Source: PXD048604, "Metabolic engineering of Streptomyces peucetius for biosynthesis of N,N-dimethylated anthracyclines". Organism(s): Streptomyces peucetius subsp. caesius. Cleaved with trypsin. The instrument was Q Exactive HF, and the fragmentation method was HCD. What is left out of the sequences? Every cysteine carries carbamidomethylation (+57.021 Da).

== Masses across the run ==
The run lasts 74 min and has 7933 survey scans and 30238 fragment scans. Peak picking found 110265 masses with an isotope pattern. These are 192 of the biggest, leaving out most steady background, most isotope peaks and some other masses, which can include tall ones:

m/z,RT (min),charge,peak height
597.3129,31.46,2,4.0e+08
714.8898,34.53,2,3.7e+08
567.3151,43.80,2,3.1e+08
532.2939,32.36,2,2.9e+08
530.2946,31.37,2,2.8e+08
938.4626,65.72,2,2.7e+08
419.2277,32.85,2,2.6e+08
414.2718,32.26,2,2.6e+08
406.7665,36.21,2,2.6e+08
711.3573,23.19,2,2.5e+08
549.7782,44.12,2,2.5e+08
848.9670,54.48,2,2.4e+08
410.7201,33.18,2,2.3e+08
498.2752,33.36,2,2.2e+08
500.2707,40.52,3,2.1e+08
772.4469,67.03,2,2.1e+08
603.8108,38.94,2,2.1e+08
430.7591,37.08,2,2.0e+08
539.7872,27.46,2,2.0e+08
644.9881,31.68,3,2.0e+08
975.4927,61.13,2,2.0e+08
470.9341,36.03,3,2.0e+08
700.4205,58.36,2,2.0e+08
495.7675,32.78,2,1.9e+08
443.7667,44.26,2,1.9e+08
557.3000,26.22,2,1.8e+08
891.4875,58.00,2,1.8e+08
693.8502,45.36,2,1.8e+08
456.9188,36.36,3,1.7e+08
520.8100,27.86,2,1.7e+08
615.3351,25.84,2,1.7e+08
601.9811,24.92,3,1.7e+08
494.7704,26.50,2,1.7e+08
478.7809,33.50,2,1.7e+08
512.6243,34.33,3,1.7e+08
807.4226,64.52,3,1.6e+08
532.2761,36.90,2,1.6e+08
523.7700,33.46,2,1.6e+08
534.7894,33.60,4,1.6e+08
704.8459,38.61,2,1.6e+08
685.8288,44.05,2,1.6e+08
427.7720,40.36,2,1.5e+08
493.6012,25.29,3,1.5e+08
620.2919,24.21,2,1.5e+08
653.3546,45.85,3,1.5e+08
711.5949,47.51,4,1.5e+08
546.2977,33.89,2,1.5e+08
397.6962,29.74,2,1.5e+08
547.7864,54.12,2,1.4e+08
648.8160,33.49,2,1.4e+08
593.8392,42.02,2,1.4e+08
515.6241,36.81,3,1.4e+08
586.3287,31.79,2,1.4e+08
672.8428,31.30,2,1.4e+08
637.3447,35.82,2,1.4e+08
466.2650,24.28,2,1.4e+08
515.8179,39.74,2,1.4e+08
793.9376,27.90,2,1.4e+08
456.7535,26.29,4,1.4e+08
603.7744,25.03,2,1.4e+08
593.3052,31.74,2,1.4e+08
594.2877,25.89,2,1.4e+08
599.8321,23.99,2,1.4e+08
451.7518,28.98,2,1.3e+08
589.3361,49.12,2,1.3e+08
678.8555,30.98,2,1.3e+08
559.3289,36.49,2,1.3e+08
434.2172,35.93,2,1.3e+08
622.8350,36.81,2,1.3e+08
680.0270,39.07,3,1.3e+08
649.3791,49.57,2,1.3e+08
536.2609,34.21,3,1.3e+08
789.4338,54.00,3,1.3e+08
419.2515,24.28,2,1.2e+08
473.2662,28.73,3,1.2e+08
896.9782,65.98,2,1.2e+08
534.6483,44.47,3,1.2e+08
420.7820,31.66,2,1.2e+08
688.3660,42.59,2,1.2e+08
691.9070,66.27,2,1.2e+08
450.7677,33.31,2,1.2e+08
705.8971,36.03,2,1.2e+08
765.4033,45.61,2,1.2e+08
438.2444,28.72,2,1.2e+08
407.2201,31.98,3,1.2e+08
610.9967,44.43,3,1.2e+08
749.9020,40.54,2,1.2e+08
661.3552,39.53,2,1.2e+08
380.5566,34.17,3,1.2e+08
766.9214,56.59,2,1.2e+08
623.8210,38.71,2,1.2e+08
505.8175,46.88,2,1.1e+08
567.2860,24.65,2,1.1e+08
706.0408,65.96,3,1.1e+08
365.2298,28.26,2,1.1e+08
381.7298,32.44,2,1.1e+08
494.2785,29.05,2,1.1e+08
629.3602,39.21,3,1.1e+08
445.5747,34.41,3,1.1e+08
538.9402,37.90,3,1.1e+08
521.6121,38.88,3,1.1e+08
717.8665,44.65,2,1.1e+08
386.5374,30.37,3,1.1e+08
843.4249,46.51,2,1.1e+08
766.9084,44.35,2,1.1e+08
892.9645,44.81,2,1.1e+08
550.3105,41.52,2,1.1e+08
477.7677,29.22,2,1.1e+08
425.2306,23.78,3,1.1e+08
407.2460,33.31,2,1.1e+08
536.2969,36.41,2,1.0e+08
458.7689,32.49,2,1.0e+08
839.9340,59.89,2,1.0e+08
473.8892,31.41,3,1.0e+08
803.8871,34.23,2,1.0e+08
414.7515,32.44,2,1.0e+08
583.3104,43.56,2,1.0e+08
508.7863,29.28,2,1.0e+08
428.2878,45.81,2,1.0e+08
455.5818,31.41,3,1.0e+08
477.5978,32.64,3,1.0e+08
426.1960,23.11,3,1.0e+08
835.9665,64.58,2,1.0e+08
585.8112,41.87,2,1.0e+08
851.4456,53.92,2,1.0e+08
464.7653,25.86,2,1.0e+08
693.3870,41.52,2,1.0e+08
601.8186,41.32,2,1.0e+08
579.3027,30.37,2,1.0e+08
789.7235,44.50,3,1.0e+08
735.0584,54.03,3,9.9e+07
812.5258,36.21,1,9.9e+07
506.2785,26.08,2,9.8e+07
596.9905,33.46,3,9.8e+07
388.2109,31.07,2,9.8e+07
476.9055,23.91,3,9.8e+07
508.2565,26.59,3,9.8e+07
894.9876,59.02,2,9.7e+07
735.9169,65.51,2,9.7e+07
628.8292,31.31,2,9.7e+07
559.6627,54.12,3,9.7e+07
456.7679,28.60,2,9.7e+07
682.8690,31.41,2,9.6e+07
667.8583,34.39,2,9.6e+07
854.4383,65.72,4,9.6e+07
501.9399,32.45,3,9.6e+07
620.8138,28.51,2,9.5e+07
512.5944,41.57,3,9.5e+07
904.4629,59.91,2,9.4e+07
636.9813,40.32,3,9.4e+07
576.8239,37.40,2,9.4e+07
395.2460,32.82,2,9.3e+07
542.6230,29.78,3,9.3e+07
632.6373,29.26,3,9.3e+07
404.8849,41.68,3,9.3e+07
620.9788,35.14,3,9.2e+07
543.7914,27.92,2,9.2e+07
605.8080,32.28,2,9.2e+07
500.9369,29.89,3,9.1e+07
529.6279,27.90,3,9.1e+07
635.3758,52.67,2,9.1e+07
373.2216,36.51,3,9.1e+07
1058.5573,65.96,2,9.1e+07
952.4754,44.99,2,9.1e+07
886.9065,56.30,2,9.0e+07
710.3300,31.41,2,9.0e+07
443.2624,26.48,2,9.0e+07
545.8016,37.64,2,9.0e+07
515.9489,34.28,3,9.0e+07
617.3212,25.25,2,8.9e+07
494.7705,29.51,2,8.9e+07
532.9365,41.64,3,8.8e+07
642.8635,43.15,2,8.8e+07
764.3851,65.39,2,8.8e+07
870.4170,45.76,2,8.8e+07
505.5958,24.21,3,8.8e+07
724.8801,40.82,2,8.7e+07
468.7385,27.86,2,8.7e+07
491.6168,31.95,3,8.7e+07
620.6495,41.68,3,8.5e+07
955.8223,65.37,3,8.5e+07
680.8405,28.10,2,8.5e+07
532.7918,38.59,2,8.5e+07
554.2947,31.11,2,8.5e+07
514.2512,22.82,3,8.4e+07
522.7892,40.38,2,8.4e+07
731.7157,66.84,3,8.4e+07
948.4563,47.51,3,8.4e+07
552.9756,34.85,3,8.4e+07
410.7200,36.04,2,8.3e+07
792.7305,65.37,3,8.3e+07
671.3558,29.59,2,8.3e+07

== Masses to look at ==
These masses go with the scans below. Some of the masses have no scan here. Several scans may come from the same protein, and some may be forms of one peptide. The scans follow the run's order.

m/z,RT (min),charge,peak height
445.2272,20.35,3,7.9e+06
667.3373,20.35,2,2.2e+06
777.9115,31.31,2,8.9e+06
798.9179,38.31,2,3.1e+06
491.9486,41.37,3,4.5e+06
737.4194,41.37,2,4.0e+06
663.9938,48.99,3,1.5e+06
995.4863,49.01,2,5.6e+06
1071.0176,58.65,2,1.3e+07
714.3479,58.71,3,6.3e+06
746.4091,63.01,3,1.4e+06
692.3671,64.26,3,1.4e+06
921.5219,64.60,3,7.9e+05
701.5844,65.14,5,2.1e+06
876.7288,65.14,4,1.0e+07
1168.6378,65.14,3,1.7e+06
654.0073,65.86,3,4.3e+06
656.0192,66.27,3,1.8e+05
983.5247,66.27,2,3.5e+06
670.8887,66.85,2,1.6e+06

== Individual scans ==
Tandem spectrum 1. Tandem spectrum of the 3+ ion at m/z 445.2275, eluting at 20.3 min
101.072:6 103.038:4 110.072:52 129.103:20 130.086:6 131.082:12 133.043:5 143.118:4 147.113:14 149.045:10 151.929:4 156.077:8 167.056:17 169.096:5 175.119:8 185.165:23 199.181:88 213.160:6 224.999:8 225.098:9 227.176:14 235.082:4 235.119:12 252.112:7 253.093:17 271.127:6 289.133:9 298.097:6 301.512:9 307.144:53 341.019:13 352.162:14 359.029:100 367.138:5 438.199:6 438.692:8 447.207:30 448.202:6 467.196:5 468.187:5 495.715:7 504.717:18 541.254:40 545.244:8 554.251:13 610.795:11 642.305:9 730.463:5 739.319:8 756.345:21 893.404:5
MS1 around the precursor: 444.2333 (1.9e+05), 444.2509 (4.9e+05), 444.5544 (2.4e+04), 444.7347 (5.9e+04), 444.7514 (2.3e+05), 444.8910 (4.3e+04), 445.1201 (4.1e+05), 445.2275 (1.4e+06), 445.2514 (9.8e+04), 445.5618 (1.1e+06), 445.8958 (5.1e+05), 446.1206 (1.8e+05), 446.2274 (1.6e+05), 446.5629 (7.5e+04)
Fragment matches:
- y(1)+ +K, 147.113
- y(2)+ +C, 307.144
- y(4)+ +PH, 541.254
- y(4)++, 271.127
- y(5)+ +T, 642.305
- y(6)+ +N, 756.345
- y(7)+ +H, 893.404
- y(7)++, 447.207
- y(8)++ +D, 504.717
- y(9)++ +V, 554.251
- y(10)++ +L, 610.795
- b(2)+ +LL, 227.176
- y(1)-H2O+, 129.103
- y(1)-NH3+, 130.086
- y(2)-H2O+, 289.133
- y(6)-NH3+, 739.319
- y(7)-H2O++, 438.199
- y(7)-NH3++, 438.692
- y(8)-H2O++, 495.715
- y(9)-H2O++, 545.244
- a(2)+, 199.181
- int. LV-CO, 185.165
- int. LV, 213.160
- int. DH-CO, 225.098
- int. PH, 235.119
- int. DH, 253.093
- int. HC, 298.097
- int. VDH, 352.162
- int. DHN, 367.138
- immonium H, 110.072
- immonium C(cam), 133.043
Peptide call: LLVDHNTPHCK
Confidence in the match: 0.99
Lower-ranked matches: none

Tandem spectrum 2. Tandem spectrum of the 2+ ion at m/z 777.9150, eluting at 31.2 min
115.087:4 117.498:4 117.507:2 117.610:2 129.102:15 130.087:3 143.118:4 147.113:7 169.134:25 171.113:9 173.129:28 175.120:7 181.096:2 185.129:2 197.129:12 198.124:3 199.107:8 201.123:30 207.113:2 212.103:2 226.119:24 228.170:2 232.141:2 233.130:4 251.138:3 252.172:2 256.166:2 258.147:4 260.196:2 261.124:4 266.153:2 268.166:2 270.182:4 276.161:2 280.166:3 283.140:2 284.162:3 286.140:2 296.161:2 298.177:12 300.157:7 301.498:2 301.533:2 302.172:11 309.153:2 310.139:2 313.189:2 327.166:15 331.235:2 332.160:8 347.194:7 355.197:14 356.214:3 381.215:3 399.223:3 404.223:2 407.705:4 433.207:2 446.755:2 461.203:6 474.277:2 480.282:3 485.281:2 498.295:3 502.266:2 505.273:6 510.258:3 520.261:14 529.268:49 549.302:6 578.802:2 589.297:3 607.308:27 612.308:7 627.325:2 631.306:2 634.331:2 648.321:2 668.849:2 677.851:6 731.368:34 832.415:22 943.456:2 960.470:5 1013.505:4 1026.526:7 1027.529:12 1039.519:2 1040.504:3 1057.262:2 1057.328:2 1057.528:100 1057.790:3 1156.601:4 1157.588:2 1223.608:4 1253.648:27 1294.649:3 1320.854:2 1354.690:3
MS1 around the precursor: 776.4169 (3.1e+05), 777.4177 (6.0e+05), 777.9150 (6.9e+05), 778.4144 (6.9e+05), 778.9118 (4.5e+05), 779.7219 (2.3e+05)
Fragment matches:
- y(1)+ +R, 175.120
- y(4)+ +GTA, 404.223
- y(5)+ +T, 505.273
- y(7)+ +PE, 731.368
- y(8)+ +T, 832.415
- y(9)+ +Q, 960.470
- y(10)+ +P, 1057.528
- y(10)++, 529.268
- y(11)+ +V, 1156.601
- y(11)++, 578.802
- y(12)+ +P, 1253.648
- y(12)++, 627.325
- y(13)+ +T, 1354.690
- y(13)++, 677.851
- b(2)+ +SI, 201.123
- b(3)+ +T, 302.172
- b(4)+ +P, 399.223
- b(5)+ +V, 498.295
- y(8)-H2O++, 407.705
- y(9)-NH3+, 943.456
- y(10)-H2O+, 1039.519
- y(10)-NH3+, 1040.504
- y(10)-H2O++, 520.261
- y(13)-H2O++, 668.849
- b(3)-H2O+, 284.162
- b(4)-H2O+, 381.215
- b(5)-H2O+, 480.282
- a(2)+, 173.129
- int. PV-CO, 169.134
- int. TP-CO, 171.113
- int. TP-H2O, 181.096
- int. PV, 197.129
- int. PQ-CO, 198.124
- int. TP, 199.107
- int. PQ, 226.119
- int. TPV-H2O, 280.166
- int. TPV, 298.177
- int. PQT-H2O, 309.153
- int. PQT, 327.166
Peptide call: SITPVPQTPETGTAR
Confidence in the match: 0.99
Lower-ranked matches: none

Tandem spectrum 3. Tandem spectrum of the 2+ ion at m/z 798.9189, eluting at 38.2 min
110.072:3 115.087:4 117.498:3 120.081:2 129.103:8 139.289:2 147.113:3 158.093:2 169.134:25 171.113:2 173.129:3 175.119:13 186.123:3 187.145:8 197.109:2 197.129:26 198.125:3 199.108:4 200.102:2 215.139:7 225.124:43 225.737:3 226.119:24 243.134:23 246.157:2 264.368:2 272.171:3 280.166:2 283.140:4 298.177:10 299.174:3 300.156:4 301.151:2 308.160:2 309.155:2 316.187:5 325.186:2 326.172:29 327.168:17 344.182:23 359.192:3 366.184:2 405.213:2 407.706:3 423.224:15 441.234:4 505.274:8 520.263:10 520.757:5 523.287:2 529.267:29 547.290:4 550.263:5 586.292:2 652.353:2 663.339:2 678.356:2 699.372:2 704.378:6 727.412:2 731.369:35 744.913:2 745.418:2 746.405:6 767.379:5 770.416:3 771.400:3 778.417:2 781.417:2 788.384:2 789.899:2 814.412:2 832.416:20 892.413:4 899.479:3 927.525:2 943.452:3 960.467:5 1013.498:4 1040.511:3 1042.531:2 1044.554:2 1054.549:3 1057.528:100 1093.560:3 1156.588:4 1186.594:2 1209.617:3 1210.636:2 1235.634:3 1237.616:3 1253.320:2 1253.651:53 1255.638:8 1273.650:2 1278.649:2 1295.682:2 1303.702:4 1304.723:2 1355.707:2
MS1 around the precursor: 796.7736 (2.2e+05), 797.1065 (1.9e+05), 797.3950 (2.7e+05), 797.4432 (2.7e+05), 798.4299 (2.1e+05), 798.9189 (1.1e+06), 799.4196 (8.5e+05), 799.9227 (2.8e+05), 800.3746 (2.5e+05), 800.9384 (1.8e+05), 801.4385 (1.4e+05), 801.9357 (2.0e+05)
Against scan 2, this peptide measures about 42.01 Da heavier. The peaks in common include scan 2's y(5)+, y(7)+, y(8)+, y(9)+, y(10)+, y(10)++, y(11)+ and y(12)+. Shifted by that mass: scan 2's b(2)+ to 243.134, b(3)+ to 344.182, b(4)+ to 441.234.
Fragment matches:
- y(1)+ +R, 175.119
- y(2)+ +A, 246.157
- y(5)+ +TGT, 505.274
- y(7)+ +PE, 731.369
- y(8)+ +T, 832.416
- y(9)+ +Q, 960.467
- y(10)+ +P, 1057.528
- y(10)++, 529.267
- y(11)+ +V, 1156.588
- y(12)+ +P, 1253.651
- b(2)+ +(+42.01)-SI, 243.134
- b(3)+ +T, 344.182
- b(4)+ +P, 441.234
- y(1)-NH3+, 158.093
- y(8)-H2O+, 814.412
- y(8)-H2O++, 407.706
- y(9)-NH3+, 943.452
- y(10)-NH3+, 1040.511
- y(10)-H2O++, 520.263
- y(10)-NH3++, 520.757
- y(12)-H2O+, 1235.634
- b(2)-H2O+, 225.124
- b(3)-H2O+, 326.172
- b(4)-H2O+, 423.224
- a(2)+, 215.139
- a(3)+, 316.187
- int. PV-CO, 169.134
- int. TP-CO, 171.113
- int. PV, 197.129
- int. PQ-CO, 198.125
- int. TP, 199.108
- int. PQ, 226.119
- int. TPV-H2O, 280.166
- int. TPV, 298.177
- int. PQT-H2O, 309.155
- int. VPQ, 325.186
- int. PQT, 327.168
- int. PVPQT, 523.287
Peptide call: (+42.01)-SITPVPQTPETGTAR
Confidence in the match: 0.99
Lower-ranked matches: none

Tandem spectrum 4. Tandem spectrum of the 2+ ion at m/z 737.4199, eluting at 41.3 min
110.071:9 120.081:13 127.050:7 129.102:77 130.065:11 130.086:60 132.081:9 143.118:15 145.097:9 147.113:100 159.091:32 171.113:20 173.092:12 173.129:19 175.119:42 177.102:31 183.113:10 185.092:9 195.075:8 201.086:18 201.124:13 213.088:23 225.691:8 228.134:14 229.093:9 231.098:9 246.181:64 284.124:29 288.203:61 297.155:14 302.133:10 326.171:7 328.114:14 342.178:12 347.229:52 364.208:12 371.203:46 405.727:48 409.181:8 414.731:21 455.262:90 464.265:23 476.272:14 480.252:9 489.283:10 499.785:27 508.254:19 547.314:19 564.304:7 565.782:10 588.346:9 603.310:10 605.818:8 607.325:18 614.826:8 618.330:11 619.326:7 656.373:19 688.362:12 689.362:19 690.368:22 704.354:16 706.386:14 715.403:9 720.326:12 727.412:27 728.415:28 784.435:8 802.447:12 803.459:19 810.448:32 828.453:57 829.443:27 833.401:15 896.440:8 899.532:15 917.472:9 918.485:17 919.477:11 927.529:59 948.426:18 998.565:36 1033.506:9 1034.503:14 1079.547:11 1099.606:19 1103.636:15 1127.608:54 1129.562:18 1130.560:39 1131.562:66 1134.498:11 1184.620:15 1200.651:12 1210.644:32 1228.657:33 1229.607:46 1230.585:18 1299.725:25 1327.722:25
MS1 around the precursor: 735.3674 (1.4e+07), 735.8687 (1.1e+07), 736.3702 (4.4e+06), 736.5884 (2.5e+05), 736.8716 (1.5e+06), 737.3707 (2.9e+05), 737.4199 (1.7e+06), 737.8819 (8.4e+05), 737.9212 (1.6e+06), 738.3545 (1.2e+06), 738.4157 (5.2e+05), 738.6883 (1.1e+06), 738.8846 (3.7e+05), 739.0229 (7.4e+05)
Fragment matches:
- y(1)+ +K, 147.113
- y(2)+ +V, 246.181
- y(3)+ +T, 347.229
- y(4)+ +E, 476.272
- y(5)+ +A, 547.314
- y(11)+, 1103.636
- b(3)+ +RVD, 371.203
- b(6)+ +ATL, 656.373
- b(7)+ +A, 727.412
- b(7)++, 364.208
- b(8)+ +T, 828.453
- b(8)++, 414.731
- b(9)+ +V, 927.529
- b(9)++, 464.265
- b(10)+ +A, 998.565
- b(10)++, 499.785
- b(11)+ +E, 1127.608
- b(11)++, 564.304
- b(12)+ +T, 1228.657
- b(12)++, 614.826
- b(13)+ +V, 1327.722
- y(1)-H2O+, 129.102
- y(1)-NH3+, 130.086
- y(12)-H2O+, 1200.651
- y(13)-H2O+, 1299.725
- b(8)-H2O+, 810.448
- b(8)-H2O++, 405.727
- b(9)-H2O++, 455.262
- b(12)-H2O+, 1210.644
- b(12)-H2O++, 605.818
- a(9)+, 899.532
- a(11)+, 1099.606
- precursor-H2O++, 728.415
- int. VA-CO, 143.118
- int. AT-CO, 145.097
- int. VA, 171.113
- int. AT, 173.092
- int. TV-CO, 173.129
- int. TV-H2O, 183.113
- int. AE, 201.086
- int. TV, 201.124
- int. ET-H2O, 213.088
- int. ET, 231.098
- int. AET-H2O, 284.124
- int. AET, 302.133
Peptide call: RVDATLATVAETVK
Confidence in the match: 0.99
Lower-ranked matches: none
Probably mixed in: VGDHVVVTSGQWDETAEDIR/3 at m/z 738.36, with y(1)+ 175.119, y(2)+ 288.203, b(4)+ 409.181, b(5)+ 508.254, y(5)+ 603.310, y(6)+ 704.354, b(7)+ 706.386, y(7)+ 833.401, y(8)+ 948.426, b(11)+ 1079.547

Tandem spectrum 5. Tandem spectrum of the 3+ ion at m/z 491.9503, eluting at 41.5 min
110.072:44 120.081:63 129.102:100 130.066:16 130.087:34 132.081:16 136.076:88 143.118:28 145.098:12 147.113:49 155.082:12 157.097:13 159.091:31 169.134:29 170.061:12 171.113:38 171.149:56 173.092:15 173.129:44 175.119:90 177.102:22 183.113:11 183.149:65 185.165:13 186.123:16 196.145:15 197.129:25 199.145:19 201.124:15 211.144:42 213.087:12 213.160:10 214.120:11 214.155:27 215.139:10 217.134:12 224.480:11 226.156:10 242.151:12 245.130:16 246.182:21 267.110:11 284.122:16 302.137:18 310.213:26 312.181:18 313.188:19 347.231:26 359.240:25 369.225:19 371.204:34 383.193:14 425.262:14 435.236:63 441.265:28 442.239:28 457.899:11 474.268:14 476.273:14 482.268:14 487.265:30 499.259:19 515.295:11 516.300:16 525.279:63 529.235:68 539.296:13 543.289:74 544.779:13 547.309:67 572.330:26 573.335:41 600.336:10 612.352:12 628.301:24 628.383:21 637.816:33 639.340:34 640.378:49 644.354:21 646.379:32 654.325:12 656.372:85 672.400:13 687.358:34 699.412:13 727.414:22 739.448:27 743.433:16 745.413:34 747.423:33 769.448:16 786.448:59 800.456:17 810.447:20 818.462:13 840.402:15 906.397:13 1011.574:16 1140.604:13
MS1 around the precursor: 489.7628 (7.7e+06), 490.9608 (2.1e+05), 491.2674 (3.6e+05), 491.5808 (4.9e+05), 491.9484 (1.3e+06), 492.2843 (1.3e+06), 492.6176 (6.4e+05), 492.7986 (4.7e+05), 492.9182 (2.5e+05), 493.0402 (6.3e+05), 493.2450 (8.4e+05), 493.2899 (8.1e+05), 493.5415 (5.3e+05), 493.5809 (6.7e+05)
The same neutral mass as scan 4, in a different charge state and at about the same time. The peaks in common include that scan's b(3)+, b(6)+, b(7)+, y(1)+, y(2)+, y(3)+, y(4)+ and y(5)+.
Fragment matches:
- y(1)+ +K, 147.113
- y(2)+ +V, 246.182
- y(3)+ +T, 347.231
- y(4)+ +E, 476.273
- y(5)+ +A, 547.309
- y(6)+ +V, 646.379
- y(7)+ +T, 747.423
- y(8)+ +A, 818.462
- b(3)+ +RVD, 371.204
- b(4)+ +A, 442.239
- b(5)+ +T, 543.289
- b(6)+ +L, 656.372
- b(7)+ +A, 727.414
- y(1)-H2O+, 129.102
- y(1)-NH3+, 130.087
- y(8)-H2O+, 800.456
- b(2)-NH3++, 120.081
- b(3)-H2O++, 177.102
- b(5)-H2O+, 525.279
- b(6)-NH3+, 639.340
- b(8)-H2O+, 810.447
- a(5)+, 515.295
- a(7)+, 699.412
- int. AET-H2O, 284.122
- int. AET, 302.137
Peptide call: RVDATLATVAETVK
Confidence in the match: 0.99
Lower-ranked matches: none

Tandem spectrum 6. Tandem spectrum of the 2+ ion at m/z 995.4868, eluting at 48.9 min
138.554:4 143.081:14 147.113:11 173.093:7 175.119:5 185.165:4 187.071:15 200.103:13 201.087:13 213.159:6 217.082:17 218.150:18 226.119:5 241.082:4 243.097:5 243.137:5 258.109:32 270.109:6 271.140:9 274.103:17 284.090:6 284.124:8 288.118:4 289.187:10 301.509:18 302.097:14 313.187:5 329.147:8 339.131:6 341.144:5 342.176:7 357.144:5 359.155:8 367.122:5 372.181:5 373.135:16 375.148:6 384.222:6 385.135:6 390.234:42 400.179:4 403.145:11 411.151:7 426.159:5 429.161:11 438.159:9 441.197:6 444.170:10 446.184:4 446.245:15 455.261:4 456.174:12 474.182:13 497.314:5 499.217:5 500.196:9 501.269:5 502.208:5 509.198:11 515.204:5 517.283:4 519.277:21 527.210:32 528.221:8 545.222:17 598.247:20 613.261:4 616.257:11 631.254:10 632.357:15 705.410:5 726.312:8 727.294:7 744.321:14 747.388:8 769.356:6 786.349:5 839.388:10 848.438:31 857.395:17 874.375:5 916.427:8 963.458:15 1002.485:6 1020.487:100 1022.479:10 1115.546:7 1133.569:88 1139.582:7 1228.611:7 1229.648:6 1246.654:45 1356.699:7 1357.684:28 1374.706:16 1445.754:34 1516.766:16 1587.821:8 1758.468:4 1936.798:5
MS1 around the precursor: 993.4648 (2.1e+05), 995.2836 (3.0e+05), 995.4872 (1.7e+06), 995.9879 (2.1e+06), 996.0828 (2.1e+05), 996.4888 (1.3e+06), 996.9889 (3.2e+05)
Fragment matches:
- y(1)+ +K, 147.113
- y(2)+ +A, 218.150
- y(3)+ +A, 289.187
- y(4)+ +T, 390.234
- y(5)+ +E, 519.277
- y(6)+ +L, 632.357
- y(7)+ +D, 747.388
- y(8)+ +T, 848.438
- y(9)+ +D, 963.458
- y(10)+ +G, 1020.487
- y(11)+ +L, 1133.569
- y(12)+ +L, 1246.654
- y(13)+ +Q, 1374.706
- y(14)+ +A, 1445.754
- y(15)+ +A, 1516.766
- y(16)+ +A, 1587.821
- b(2)+ +TD, 217.082
- b(3)+ +G, 274.103
- b(4)+ +E, 403.145
- b(5)+ +A, 474.182
- b(6)+ +A, 545.222
- b(7)+ +A, 616.257
- b(8)+ +Q, 744.321
- b(9)+ +L, 857.395
- y(5)-H2O+, 501.269
- y(10)-H2O+, 1002.485
- y(11)-H2O+, 1115.546
- y(13)-H2O+, 1356.699
- y(13)-NH3+, 1357.684
- b(4)-H2O+, 385.135
- b(5)-H2O+, 456.174
- b(6)-H2O+, 527.210
- b(7)-H2O+, 598.247
- b(8)-H2O+, 726.312
- b(8)-NH3+, 727.294
- b(9)-H2O+, 839.388
- a(4)+, 375.148
- a(5)+, 446.184
- int. AA, 143.081
- int. TA, 173.093
- int. GE, 187.071
- int. AQ, 200.103
- int. EA, 201.087
- int. GEA, 258.109
- int. AAQ, 271.140
- int. DGE-H2O, 284.090
- int. DGE, 302.097
- int. AQL, 313.187
- int. GEAA, 329.147
- int. AAAQ, 342.176
- int. DGEA, 373.135
- int. AAQL, 384.222
Peptide call: TDGEAAAQLLGDTDLETAAK
Confidence in the match: 0.99
Lower-ranked matches: none

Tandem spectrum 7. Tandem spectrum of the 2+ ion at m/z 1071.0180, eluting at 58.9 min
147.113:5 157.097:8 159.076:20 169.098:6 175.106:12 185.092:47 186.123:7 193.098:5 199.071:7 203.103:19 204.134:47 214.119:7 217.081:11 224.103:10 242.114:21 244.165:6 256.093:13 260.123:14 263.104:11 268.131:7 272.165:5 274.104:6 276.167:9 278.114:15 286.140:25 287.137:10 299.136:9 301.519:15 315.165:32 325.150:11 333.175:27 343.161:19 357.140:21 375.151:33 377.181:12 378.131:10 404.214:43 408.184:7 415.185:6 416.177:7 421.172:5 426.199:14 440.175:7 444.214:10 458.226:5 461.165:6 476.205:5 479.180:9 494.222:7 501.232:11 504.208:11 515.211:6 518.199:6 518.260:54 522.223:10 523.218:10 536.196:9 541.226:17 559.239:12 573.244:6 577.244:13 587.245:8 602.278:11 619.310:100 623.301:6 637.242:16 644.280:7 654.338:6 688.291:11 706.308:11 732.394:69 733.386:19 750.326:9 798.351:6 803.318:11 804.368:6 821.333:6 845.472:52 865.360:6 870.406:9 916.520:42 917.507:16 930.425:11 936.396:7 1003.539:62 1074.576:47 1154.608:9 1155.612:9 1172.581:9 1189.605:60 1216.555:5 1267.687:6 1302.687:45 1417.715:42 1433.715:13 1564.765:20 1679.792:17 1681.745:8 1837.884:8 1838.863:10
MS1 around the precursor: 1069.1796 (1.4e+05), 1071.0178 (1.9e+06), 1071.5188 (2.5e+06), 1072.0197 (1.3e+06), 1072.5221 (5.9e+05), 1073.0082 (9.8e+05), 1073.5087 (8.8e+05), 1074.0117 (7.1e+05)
Fragment matches:
- y(1)+ +K, 147.113
- y(2)+ +G, 204.134
- y(3)+ +E, 333.175
- y(4)+ +A, 404.214
- y(5)+ +N, 518.260
- y(6)+ +T, 619.310
- y(7)+ +L, 732.394
- y(8)+ +L, 845.472
- y(9)+ +A, 916.520
- y(10)+ +S, 1003.539
- y(11)+ +A, 1074.576
- y(12)+ +D, 1189.605
- y(13)+ +L, 1302.687
- y(14)+ +D, 1417.715
- y(16)+ +DF, 1679.792
- y(18)+ +GT, 1837.884
- b(2)+ +TT, 203.103
- b(6)+, 577.244
- y(2)-H2O+, 186.123
- y(3)-H2O+, 315.165
- y(5)-NH3+, 501.232
- y(6)-NH3+, 602.278
- y(12)-NH3+, 1172.581
- b(2)-H2O+, 185.092
- b(3)-H2O+, 286.140
- b(4)-H2O+, 343.161
- b(5)-H2O+, 444.214
- b(6)-H2O+, 559.239
- b(7)-H2O+, 706.308
- b(8)-H2O+, 821.333
- a(2)+, 175.106
- int. TG, 159.076
- int. TD-H2O, 199.071
- int. TD, 217.081
- int. TTG-H2O, 242.114
- int. GTD-H2O, 256.093
- int. TTG, 260.123
- int. DF, 263.104
- int. GTD, 274.104
- int. TNA, 287.137
- int. TGTD, 375.151
- int. DFD, 378.131
- int. DLDA, 415.185
- int. TNAE, 416.177
- int. GTDF, 421.172
- int. TDFD, 479.180
Peptide call: TTTGTDFDLDASALLTNAEGK
Confidence in the match: 0.99
Lower-ranked matches: none

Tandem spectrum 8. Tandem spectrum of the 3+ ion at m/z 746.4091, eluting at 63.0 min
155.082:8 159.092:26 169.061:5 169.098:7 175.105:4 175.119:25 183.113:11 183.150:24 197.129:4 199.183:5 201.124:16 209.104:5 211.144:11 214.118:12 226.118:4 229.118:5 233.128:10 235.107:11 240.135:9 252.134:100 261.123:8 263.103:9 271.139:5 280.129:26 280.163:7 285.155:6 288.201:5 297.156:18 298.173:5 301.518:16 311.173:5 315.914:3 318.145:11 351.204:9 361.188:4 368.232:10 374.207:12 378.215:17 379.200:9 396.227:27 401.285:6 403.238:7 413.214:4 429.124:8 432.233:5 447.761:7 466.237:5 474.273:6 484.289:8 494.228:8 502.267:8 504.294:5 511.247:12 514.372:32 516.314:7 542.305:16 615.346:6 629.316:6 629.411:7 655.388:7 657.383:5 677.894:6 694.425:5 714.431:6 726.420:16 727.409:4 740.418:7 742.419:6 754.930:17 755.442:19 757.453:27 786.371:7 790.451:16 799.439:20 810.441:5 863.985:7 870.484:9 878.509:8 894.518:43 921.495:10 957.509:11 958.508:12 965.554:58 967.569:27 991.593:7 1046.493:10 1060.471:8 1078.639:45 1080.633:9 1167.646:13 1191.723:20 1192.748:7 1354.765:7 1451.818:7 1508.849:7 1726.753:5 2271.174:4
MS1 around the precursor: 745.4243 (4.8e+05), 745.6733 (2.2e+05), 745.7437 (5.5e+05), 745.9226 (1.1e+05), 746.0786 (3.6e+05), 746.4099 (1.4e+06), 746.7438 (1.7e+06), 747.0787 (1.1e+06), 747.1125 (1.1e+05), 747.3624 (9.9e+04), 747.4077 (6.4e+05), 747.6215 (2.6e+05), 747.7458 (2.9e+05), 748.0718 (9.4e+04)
Fragment matches:
- y(1)+ +R, 175.119
- y(5)+, 542.305
- y(7)+ +LS, 742.419
- y(8)+ +G, 799.439
- y(9)+ +A, 870.484
- y(10)+ +S, 957.509
- y(12)+ +PL, 1167.646
- b(3)+ +AAA, 214.118
- b(4)+ +A, 285.155
- b(6)+ +AG, 413.214
- b(10)+, 810.441
- b(7)-H2O+, 466.237
- immonium W, 159.092
- y(10)+ M+1, 958.508
Peptide call: AAAAAGALNVAWPLSAGLSPAQAR isolated at M+3
Confidence in the match: 0.90
Lower-ranked matches: none
Protein: Alkaline phosphatase D family protein (OGH68_24635, A0ABY6IBH0)

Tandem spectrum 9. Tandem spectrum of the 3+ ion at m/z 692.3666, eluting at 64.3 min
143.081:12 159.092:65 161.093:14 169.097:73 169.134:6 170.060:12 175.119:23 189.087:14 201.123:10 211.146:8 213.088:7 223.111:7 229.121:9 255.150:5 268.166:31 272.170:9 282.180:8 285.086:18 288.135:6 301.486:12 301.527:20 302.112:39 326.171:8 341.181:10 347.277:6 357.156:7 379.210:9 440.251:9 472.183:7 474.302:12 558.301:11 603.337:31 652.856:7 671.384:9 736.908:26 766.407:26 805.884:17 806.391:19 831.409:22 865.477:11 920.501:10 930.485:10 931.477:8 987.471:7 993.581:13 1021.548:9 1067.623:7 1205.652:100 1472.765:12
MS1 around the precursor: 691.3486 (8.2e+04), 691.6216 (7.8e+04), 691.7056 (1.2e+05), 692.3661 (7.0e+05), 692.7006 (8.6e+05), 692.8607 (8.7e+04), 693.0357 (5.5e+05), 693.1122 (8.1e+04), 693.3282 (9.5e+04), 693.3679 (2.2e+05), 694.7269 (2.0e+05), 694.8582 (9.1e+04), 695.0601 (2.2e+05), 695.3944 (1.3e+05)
Fragment matches:
- y(1)+ +R, 175.119
- y(4)+ +VLS, 474.302
- y(6)+ +YE, 766.407
- y(7)+ +V, 865.477
- y(8)+ +K, 993.581
- y(10)+ +PD, 1205.652
- y(11)++ +V, 652.856
- y(13)++ +PA, 736.908
- b(2)+ +ST, 189.087
- b(3)-H2O+, 357.156
- b(4)-H2O+, 472.183
- a(2)+, 161.093
- int. PA, 169.097
- int. LS, 201.123
- int. LP, 211.146
- int. PD, 213.088
- int. PAV, 268.166
- int. LPA, 282.180
- int. TW, 288.135
- int. WD, 302.112
- int. DLP, 326.171
- int. PDK, 341.181
- int. VPDK, 440.251
- immonium W, 159.092
Peptide call: STWDLPAVPDKVYEVLSR
Confidence in the match: 0.99
Lower-ranked matches: none

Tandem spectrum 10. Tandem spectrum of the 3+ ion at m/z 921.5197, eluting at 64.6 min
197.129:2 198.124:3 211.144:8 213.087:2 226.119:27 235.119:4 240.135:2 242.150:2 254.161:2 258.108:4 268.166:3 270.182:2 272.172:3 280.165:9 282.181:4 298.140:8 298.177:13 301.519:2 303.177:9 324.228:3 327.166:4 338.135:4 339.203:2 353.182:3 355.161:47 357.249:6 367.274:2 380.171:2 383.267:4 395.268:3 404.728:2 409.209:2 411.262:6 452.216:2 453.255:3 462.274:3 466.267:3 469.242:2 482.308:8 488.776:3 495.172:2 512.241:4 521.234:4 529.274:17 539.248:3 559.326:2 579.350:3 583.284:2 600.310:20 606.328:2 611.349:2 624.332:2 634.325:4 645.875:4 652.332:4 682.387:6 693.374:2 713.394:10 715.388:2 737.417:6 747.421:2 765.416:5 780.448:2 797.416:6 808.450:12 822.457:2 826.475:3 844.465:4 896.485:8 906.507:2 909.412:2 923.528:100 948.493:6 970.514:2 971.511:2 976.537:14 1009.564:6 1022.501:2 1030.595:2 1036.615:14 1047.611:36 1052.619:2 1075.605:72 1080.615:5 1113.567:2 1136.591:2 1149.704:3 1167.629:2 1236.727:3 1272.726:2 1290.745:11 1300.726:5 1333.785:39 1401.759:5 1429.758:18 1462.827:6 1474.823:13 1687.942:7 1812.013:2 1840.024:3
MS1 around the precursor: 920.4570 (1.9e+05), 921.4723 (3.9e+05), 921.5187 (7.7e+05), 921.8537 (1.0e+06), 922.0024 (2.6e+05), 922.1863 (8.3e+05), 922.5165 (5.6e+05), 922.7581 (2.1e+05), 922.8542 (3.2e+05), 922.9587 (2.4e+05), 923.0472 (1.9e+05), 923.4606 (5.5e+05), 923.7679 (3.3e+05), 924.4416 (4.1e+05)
Fragment matches:
- y(2)+ +QR, 303.177
- y(4)+ +PE, 529.274
- y(5)+ +A, 600.310
- y(6)+ +I, 713.394
- y(7)+ +L, 826.475
- y(8)+ +P, 923.528
- y(8)++, 462.274
- y(9)+ +L, 1036.615
- y(10)+ +L, 1149.704
- y(11)+ +S, 1236.727
- y(12)+ +P, 1333.785
- y(13)+ +E, 1462.827
- y(15)+ +PQ, 1687.942
- y(15)++, 844.465
- b(2)+ +RP, 254.161
- b(6)+, 737.417
- b(7)+ +A, 808.450
- b(7)++, 404.728
- b(8)++ +P, 453.255
- b(9)+ +A, 976.537
- b(9)++, 488.776
- b(10)+ +V, 1075.605
- b(12)+ +PQ, 1300.726
- b(13)+ +E, 1429.758
- b(13)++, 715.388
- b(17)+, 1840.024
- y(4)-NH3+, 512.241
- y(5)-NH3+, 583.284
- y(8)-NH3+, 906.507
- a(7)+, 780.448
- a(10)+, 1047.611
- a(12)+, 1272.726
- a(13)+, 1401.759
- a(17)+, 1812.013
- int. VP, 197.129
- int. PQ-CO, 198.124
- int. LP, 211.144
- int. PQ, 226.119
- int. APA, 240.135
- int. QE, 258.108
- int. VAP, 268.166
- int. PTV-H2O, 280.165
- int. IAP, 282.181
- int. APE, 298.140
- int. PTV, 298.177
- int. LLP, 324.228
- int. VAPA, 339.203
- int. PQE, 355.161
- int. PLIA, 395.268
- int. PSLL, 411.262
- int. PQEP, 452.216
- int. PTVAP, 466.267
- int. PQEPS, 539.248
- int. PQEPSL, 652.332
Peptide call: RPWPTVAPAVPQEPSLLPLIAPEQR
Confidence in the match: 0.99
Lower-ranked matches: none

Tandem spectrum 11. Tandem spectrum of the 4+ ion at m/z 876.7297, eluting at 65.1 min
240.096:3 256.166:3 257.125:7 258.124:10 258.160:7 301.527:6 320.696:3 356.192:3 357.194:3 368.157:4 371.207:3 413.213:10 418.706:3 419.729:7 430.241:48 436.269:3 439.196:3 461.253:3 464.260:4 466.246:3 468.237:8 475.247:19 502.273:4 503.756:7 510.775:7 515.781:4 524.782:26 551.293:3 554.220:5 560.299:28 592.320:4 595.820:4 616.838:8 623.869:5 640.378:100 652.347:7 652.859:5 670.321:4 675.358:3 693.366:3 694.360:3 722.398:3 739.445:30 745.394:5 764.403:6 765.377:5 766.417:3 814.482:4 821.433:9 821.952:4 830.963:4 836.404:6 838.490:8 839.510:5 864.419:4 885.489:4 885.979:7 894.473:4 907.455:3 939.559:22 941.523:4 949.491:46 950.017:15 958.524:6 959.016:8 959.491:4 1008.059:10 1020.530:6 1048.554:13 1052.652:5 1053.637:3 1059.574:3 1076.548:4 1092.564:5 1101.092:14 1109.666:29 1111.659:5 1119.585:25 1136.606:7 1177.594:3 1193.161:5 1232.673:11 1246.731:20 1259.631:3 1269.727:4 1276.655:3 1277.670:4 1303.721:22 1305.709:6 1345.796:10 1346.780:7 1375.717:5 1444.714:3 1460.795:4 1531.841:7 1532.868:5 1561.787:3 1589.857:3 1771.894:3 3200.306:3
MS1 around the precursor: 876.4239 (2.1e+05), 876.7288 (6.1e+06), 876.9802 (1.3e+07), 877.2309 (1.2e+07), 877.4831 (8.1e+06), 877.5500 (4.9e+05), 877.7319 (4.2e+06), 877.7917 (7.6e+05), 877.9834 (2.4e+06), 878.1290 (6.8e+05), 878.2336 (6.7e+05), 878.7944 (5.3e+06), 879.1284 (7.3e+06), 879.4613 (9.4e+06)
Fragment matches:
- y(4)+, 430.241
- y(6)+ +PI, 640.378
- y(6)++, 320.696
- y(7)+ +V, 739.445
- y(9)+ +TV, 939.559
- y(10)+ +L, 1052.652
- y(11)+ +G, 1109.666
- y(12)+ +H, 1246.731
- y(12)++, 623.869
- y(13)+ +V, 1345.796
- y(14)+ +D, 1460.795
- y(15)+ +A, 1531.841
- y(18)++ +QQQ, 958.524
- y(19)++ +V, 1008.059
- y(20)++ +W, 1101.092
- y(21)++ +A, 1136.606
- y(22)++ +L, 1193.161
- b(3)+ +IAA, 256.166
- b(5)+ +AH, 464.260
- b(7)+ +GA, 592.320
- b(8)+ +T, 693.366
- b(9)+ +A, 764.403
- b(10)+ +G, 821.433
- b(11)+ +Q, 949.491
- b(11)++, 475.247
- b(12)+ +V, 1048.554
- b(12)++, 524.782
- b(13)+ +A, 1119.585
- b(13)++, 560.299
- b(14)+ +L, 1232.673
- b(14)++, 616.838
- b(15)+ +A, 1303.721
- b(15)++, 652.347
- b(16)++ +W, 745.394
- y(2)-H2O+, 258.160
- y(4)-NH3+, 413.213
- y(14)-NH3++, 722.398
- y(16)-NH3++, 821.952
- y(17)-H2O++, 885.489
- y(17)-NH3++, 885.979
- y(18)-NH3++, 950.017
- y(20)-NH3++, 1092.564
- b(8)-H2O+, 675.358
- b(11)-H2O++, 466.246
- b(12)-H2O++, 515.781
- b(13)-H2O++, 551.293
- a(5)+, 436.269
- int. QQ, 257.125
- int. AW, 258.124
- int. VQQ, 356.192
- int. AWV, 357.194
- int. LAW, 371.207
Peptide call: IAAAHGATAGQVALAWVQQQADVHGLTVVPIPGTR
Confidence in the match: 0.99
Lower-ranked matches: none

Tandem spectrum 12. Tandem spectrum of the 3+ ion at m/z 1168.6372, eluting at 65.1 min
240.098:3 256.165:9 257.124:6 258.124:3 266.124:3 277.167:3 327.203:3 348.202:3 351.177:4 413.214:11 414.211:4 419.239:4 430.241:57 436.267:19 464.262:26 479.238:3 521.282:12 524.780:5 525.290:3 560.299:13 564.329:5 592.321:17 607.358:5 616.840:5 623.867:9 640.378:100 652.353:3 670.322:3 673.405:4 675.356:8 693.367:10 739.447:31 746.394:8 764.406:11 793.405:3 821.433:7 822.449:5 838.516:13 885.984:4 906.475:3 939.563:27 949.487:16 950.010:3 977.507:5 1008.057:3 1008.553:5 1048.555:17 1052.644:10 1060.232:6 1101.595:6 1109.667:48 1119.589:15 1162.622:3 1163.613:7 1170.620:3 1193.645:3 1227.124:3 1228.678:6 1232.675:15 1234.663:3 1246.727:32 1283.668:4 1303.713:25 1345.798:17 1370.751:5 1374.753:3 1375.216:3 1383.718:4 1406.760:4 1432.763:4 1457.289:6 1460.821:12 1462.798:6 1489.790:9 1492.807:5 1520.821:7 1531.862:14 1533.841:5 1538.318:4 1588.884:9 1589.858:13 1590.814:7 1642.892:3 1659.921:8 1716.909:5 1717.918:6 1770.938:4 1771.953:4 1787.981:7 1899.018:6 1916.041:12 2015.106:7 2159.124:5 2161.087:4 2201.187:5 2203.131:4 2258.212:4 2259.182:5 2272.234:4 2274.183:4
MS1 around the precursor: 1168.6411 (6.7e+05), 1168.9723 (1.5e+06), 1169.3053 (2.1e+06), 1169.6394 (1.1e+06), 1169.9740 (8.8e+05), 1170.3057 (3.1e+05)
Same neutral mass as scan 11, in a different charge state and at about the same time. Shared peaks include that scan's y(10)+, y(11)+, y(12)+, y(12)++, y(13)+, y(14)+, y(15)+ and y(19)++.
Fragment matches:
- y(4)+, 430.241
- y(6)+ +PI, 640.378
- y(7)+ +V, 739.447
- y(8)+ +V, 838.516
- y(9)+ +T, 939.563
- y(10)+ +L, 1052.644
- y(11)+ +G, 1109.667
- y(12)+ +H, 1246.727
- y(12)++, 623.867
- y(13)+ +V, 1345.798
- y(13)++, 673.405
- y(14)+ +D, 1460.821
- y(15)+ +A, 1531.862
- y(16)+ +Q, 1659.921
- y(17)+ +Q, 1787.981
- y(18)+ +Q, 1916.041
- y(19)+ +V, 2015.106
- y(19)++, 1008.057
- y(20)+ +W, 2201.187
- y(21)+ +A, 2272.234
- y(23)++ +AL, 1228.678
- y(26)++ +GQV, 1370.751
- y(30)++, 1520.821
- b(3)+ +IAA, 256.165
- b(4)+ +A, 327.203
- b(5)+ +H, 464.262
- b(6)+ +G, 521.282
- b(7)+ +A, 592.321
- b(8)+ +T, 693.367
- b(9)+ +A, 764.406
- b(10)+ +G, 821.433
- b(11)+ +Q, 949.487
- b(12)+ +V, 1048.555
- b(12)++, 524.780
- b(13)+ +A, 1119.589
- b(13)++, 560.299
- b(14)+ +L, 1232.675
- b(14)++, 616.840
- b(15)+ +A, 1303.713
- b(16)+ +W, 1489.790
- b(18)+ +VQ, 1716.909
- b(29)++, 1432.763
- y(4)-NH3+, 413.214
- y(16)-NH3+, 1642.892
- y(17)-NH3+, 1770.938
- y(17)-NH3++, 885.984
- y(18)-NH3+, 1899.018
- y(18)-NH3++, 950.010
- b(8)-H2O+, 675.356
- b(9)-H2O+, 746.394
- a(5)+, 436.267
- a(7)+, 564.329
- precursor-H2O+++, 1162.622
- int. QQ, 257.124
- int. AW, 258.124
- int. AHG, 266.124
- int. AAAH, 351.177
- int. WVQ, 414.211
- y(19)++ M+1, 1008.553
- b(18)+ M+1, 1717.918
- y(17)-NH3+ M+1, 1771.953
Peptide call: IAAAHGATAGQVALAWVQQQADVHGLTVVPIPGTR
Confidence in the match: 0.99
Lower-ranked matches: none

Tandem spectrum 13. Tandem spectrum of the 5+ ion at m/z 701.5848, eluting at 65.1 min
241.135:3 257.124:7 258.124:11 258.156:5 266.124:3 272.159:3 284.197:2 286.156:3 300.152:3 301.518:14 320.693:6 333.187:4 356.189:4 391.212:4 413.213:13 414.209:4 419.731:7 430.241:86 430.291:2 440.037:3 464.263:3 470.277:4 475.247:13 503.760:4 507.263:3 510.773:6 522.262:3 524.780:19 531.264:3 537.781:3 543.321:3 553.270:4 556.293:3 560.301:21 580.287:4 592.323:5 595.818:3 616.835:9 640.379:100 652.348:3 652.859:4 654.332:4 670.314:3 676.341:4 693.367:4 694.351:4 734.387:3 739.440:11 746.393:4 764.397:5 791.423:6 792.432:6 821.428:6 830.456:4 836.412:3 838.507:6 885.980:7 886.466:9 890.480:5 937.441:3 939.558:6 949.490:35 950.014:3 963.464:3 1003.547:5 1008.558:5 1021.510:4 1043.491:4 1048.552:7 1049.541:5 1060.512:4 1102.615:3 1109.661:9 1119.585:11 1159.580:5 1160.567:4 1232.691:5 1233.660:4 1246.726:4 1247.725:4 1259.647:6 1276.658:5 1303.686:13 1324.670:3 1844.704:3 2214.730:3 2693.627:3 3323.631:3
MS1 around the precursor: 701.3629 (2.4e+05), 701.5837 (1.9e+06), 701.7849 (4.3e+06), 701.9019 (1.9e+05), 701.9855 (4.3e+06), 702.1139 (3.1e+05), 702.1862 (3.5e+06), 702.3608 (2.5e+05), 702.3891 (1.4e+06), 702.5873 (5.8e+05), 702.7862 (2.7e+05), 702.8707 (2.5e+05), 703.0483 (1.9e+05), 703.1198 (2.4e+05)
The same neutral mass as scan 11, in a different charge state and at about the same time. Shared peaks include that scan's b(15)++, y(4)+, y(6)+, y(6)++, y(7)+, y(9)+, y(11)+ and y(12)+.
Fragment matches:
- y(3)+ +GTR, 333.187
- y(4)+ +P, 430.241
- y(5)+ +I, 543.321
- y(6)+ +P, 640.379
- y(6)++, 320.693
- y(7)+ +V, 739.440
- y(8)+ +V, 838.507
- y(9)+ +T, 939.558
- y(9)++, 470.277
- y(11)+ +GL, 1109.661
- y(12)+ +H, 1246.726
- y(16)++, 830.456
- y(20)+++, 734.387
- b(5)+, 464.263
- b(7)+ +GA, 592.323
- b(8)+ +T, 693.367
- b(9)+ +A, 764.397
- b(10)+ +G, 821.428
- b(11)+ +Q, 949.490
- b(11)++, 475.247
- b(12)+ +V, 1048.552
- b(12)++, 524.780
- b(13)+ +A, 1119.585
- b(13)++, 560.301
- b(14)+ +L, 1232.691
- b(14)++, 616.835
- b(15)+ +A, 1303.686
- b(15)++, 652.348
- y(2)-H2O+, 258.156
- y(4)-NH3+, 413.213
- y(17)-NH3++, 885.980
- y(18)-NH3++, 950.014
- b(9)-H2O+, 746.393
- b(27)-H2O++, 1324.670
- int. QQ, 257.124
- int. AW, 258.124
- int. AHG, 266.124
- int. GLT, 272.159
- int. VAL, 284.197
- int. WV, 286.156
- y(12)+ M+1, 1247.725
Peptide call: IAAAHGATAGQVALAWVQQQADVHGLTVVPIPGTR
Confidence in the match: 0.99
Lower-ranked matches: none

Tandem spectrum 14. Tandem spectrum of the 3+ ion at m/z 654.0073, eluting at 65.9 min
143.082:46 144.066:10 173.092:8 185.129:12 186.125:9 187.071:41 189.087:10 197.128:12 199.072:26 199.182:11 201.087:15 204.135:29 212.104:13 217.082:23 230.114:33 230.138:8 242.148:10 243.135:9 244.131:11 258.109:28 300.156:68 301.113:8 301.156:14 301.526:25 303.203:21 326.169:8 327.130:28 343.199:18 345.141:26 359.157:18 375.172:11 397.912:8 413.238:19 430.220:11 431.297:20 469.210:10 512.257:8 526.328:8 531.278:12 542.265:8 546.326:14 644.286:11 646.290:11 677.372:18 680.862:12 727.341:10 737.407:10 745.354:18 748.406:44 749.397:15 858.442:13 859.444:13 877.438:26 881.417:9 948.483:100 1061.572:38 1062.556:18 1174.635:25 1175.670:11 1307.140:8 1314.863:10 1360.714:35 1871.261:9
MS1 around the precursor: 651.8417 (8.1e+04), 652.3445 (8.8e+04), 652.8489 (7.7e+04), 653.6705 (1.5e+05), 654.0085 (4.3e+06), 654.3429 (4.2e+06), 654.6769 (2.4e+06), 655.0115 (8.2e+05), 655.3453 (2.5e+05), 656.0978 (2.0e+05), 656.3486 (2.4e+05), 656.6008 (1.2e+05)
Fragment matches:
- y(2)+ +GK, 204.135
- y(3)+ +V, 303.203
- y(4)+ +K, 431.297
- y(5)+ +D, 546.326
- y(6)+ +M, 677.372
- y(7)+ +A, 748.406
- y(8)+ +E, 877.438
- y(9)+ +A, 948.483
- y(10)+ +I, 1061.572
- y(13)+ +GEL, 1360.714
- y(13)++, 680.862
- y(14)++ +I, 737.407
- b(2)+ +AA, 143.082
- b(3)+ +D, 258.109
- b(4)+ +T, 359.157
- y(2)-H2O+, 186.125
- y(8)-H2O+, 859.444
- y(8)-H2O++, 430.220
- b(5)-H2O+, 469.210
- a(3)+, 230.114
- int. AE-CO, 173.092
- int. IA, 185.129
- int. AD, 187.071
- int. DT-CO, 189.087
- int. DT-H2O, 199.072
- int. AE, 201.087
- int. DT, 217.082
- int. EL, 243.135
- int. DK, 244.131
- int. IGE, 300.156
- int. DTQ-H2O, 327.130
- int. TQI, 343.199
- int. DTQ, 345.141
- int. MDK, 375.172
- int. IGEL, 413.238
Peptide call: AADTQIGELIAEAMDKVGK
Confidence in the match: 0.99
Lower-ranked matches: none

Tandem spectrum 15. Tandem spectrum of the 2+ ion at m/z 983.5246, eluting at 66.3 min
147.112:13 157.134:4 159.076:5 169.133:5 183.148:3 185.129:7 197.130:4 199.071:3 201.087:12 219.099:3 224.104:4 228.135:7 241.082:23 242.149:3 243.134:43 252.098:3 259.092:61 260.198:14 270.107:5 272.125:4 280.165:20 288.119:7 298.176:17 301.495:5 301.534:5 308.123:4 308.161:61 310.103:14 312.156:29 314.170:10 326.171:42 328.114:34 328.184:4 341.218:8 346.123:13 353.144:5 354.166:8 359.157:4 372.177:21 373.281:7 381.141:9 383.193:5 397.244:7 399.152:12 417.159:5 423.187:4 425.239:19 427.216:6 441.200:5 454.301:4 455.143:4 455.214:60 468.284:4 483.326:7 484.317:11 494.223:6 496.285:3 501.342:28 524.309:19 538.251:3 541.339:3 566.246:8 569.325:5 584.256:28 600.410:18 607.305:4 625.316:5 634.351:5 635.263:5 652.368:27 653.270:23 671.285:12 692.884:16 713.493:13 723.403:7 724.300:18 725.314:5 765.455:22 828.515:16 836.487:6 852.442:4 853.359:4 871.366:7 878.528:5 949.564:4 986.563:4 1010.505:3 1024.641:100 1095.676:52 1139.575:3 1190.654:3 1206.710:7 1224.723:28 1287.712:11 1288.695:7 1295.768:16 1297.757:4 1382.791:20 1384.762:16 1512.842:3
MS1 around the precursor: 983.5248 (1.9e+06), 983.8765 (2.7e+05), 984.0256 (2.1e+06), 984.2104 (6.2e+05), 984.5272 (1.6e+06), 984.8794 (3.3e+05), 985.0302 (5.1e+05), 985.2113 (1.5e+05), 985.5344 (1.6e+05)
Fragment matches:
- y(1)+ +K, 147.112
- y(2)+ +L, 260.198
- y(3)+ +I, 373.281
- y(4)+ +Q, 501.342
- y(5)+ +V, 600.410
- y(6)+ +I, 713.493
- y(7)+ +D, 828.515
- y(9)+ +PV, 1024.641
- y(10)+ +A, 1095.676
- y(11)+ +E, 1224.723
- y(12)+ +A, 1295.768
- y(13)+ +S, 1382.791
- b(3)+ +(-17.03)-QTI, 326.171
- b(4)+ +E, 455.214
- b(5)+ +E, 584.256
- b(6)+ +S, 671.285
- b(8)+ +AE, 871.366
- y(4)-H2O+, 483.326
- y(4)-NH3+, 484.317
- y(11)-H2O+, 1206.710
- b(3)-H2O+, 308.161
- b(5)-H2O+, 566.246
- b(6)-H2O+, 653.270
- b(8)-H2O+, 853.359
- a(3)+, 298.176
- a(4)+, 427.216
- int. SA, 159.076
- int. PV-CO, 169.133
- int. PV, 197.130
- int. AE, 201.087
- int. VQ, 228.135
- int. EE-H2O, 241.082
- int. QI, 242.149
- int. IE, 243.134
- int. EE, 259.092
- int. ESA-H2O, 270.107
- int. AEA, 272.125
- int. ESA, 288.119
- int. PVD, 312.156
- int. EES-H2O, 328.114
- int. VDI, 328.184
- int. IVQ, 341.218
- int. EES, 346.123
- int. IEE-H2O, 354.166
- int. SAEA, 359.157
- int. IEE, 372.177
- int. APVD, 383.193
- int. EESA, 417.159
- int. PVDI, 425.239
- int. IVQI, 454.301
- int. PVDIV, 524.309
- int. PVDIVQ, 652.368
Peptide call: (-17.03)-QTIEESAEAPVDIVQILK
Confidence in the match: 0.99
Lower-ranked matches: none

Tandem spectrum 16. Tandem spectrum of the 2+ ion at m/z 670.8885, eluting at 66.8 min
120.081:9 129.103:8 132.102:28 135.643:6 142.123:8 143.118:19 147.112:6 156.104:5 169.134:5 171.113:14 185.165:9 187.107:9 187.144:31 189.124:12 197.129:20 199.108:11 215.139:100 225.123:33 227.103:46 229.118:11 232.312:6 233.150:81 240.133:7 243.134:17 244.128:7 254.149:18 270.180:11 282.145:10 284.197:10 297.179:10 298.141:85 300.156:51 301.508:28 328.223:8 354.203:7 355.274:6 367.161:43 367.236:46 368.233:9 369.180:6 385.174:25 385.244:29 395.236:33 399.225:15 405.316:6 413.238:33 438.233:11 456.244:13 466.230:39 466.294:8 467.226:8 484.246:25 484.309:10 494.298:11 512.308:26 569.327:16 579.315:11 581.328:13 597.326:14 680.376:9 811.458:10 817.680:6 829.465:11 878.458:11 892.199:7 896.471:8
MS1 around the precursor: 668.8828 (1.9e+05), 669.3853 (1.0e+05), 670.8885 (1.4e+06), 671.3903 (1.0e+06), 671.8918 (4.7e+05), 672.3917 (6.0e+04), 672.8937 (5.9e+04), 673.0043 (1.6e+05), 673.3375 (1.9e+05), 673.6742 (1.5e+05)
Fragment matches:
- y(8)+, 829.465
- b(2)+ +AV, 171.113
- b(3)+ +E, 300.156
- b(4)+ +V, 399.225
- b(5)+ +L, 512.308
- b(6)+ +G, 569.327
- y(8)-H2O+, 811.458
- b(3)-H2O+, 282.145
- b(5)-H2O+, 494.298
- a(2)+, 143.118
Peptide call: AVEVLGRAGVDVR
Confidence in the match: 0.25
Lower-ranked matches: other 0.75

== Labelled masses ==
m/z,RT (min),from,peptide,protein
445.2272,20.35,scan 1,LLVDHNTPHCK,-
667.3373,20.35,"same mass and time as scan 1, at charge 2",LLVDHNTPHCK,-
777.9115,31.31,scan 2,SITPVPQTPETGTAR,-
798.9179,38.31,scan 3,(+42.01)-SITPVPQTPETGTAR,-
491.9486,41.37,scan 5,RVDATLATVAETVK,-
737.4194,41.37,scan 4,RVDATLATVAETVK,-
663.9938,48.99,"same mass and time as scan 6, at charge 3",TDGEAAAQLLGDTDLETAAK,-
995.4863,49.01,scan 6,TDGEAAAQLLGDTDLETAAK,-
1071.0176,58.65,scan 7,TTTGTDFDLDASALLTNAEGK,-
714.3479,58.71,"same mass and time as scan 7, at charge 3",TTTGTDFDLDASALLTNAEGK,-
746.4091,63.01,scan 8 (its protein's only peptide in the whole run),AAAAAGALNVAWPLSAGLSPAQAR isolated at M+3,Alkaline phosphatase D family protein (A0ABY6IBH0) (rests on one peptide)
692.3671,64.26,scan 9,STWDLPAVPDKVYEVLSR,-
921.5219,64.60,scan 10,RPWPTVAPAVPQEPSLLPLIAPEQR,-
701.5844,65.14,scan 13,IAAAHGATAGQVALAWVQQQADVHGLTVVPIPGTR,-
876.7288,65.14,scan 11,IAAAHGATAGQVALAWVQQQADVHGLTVVPIPGTR,-
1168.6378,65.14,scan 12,IAAAHGATAGQVALAWVQQQADVHGLTVVPIPGTR,-
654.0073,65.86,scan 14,AADTQIGELIAEAMDKVGK,-
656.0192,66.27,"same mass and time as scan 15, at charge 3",(-17.03)-QTIEESAEAPVDIVQILK,-
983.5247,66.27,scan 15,(-17.03)-QTIEESAEAPVDIVQILK,-
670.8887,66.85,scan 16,AVEVLGRAGVDVR (only a guess),-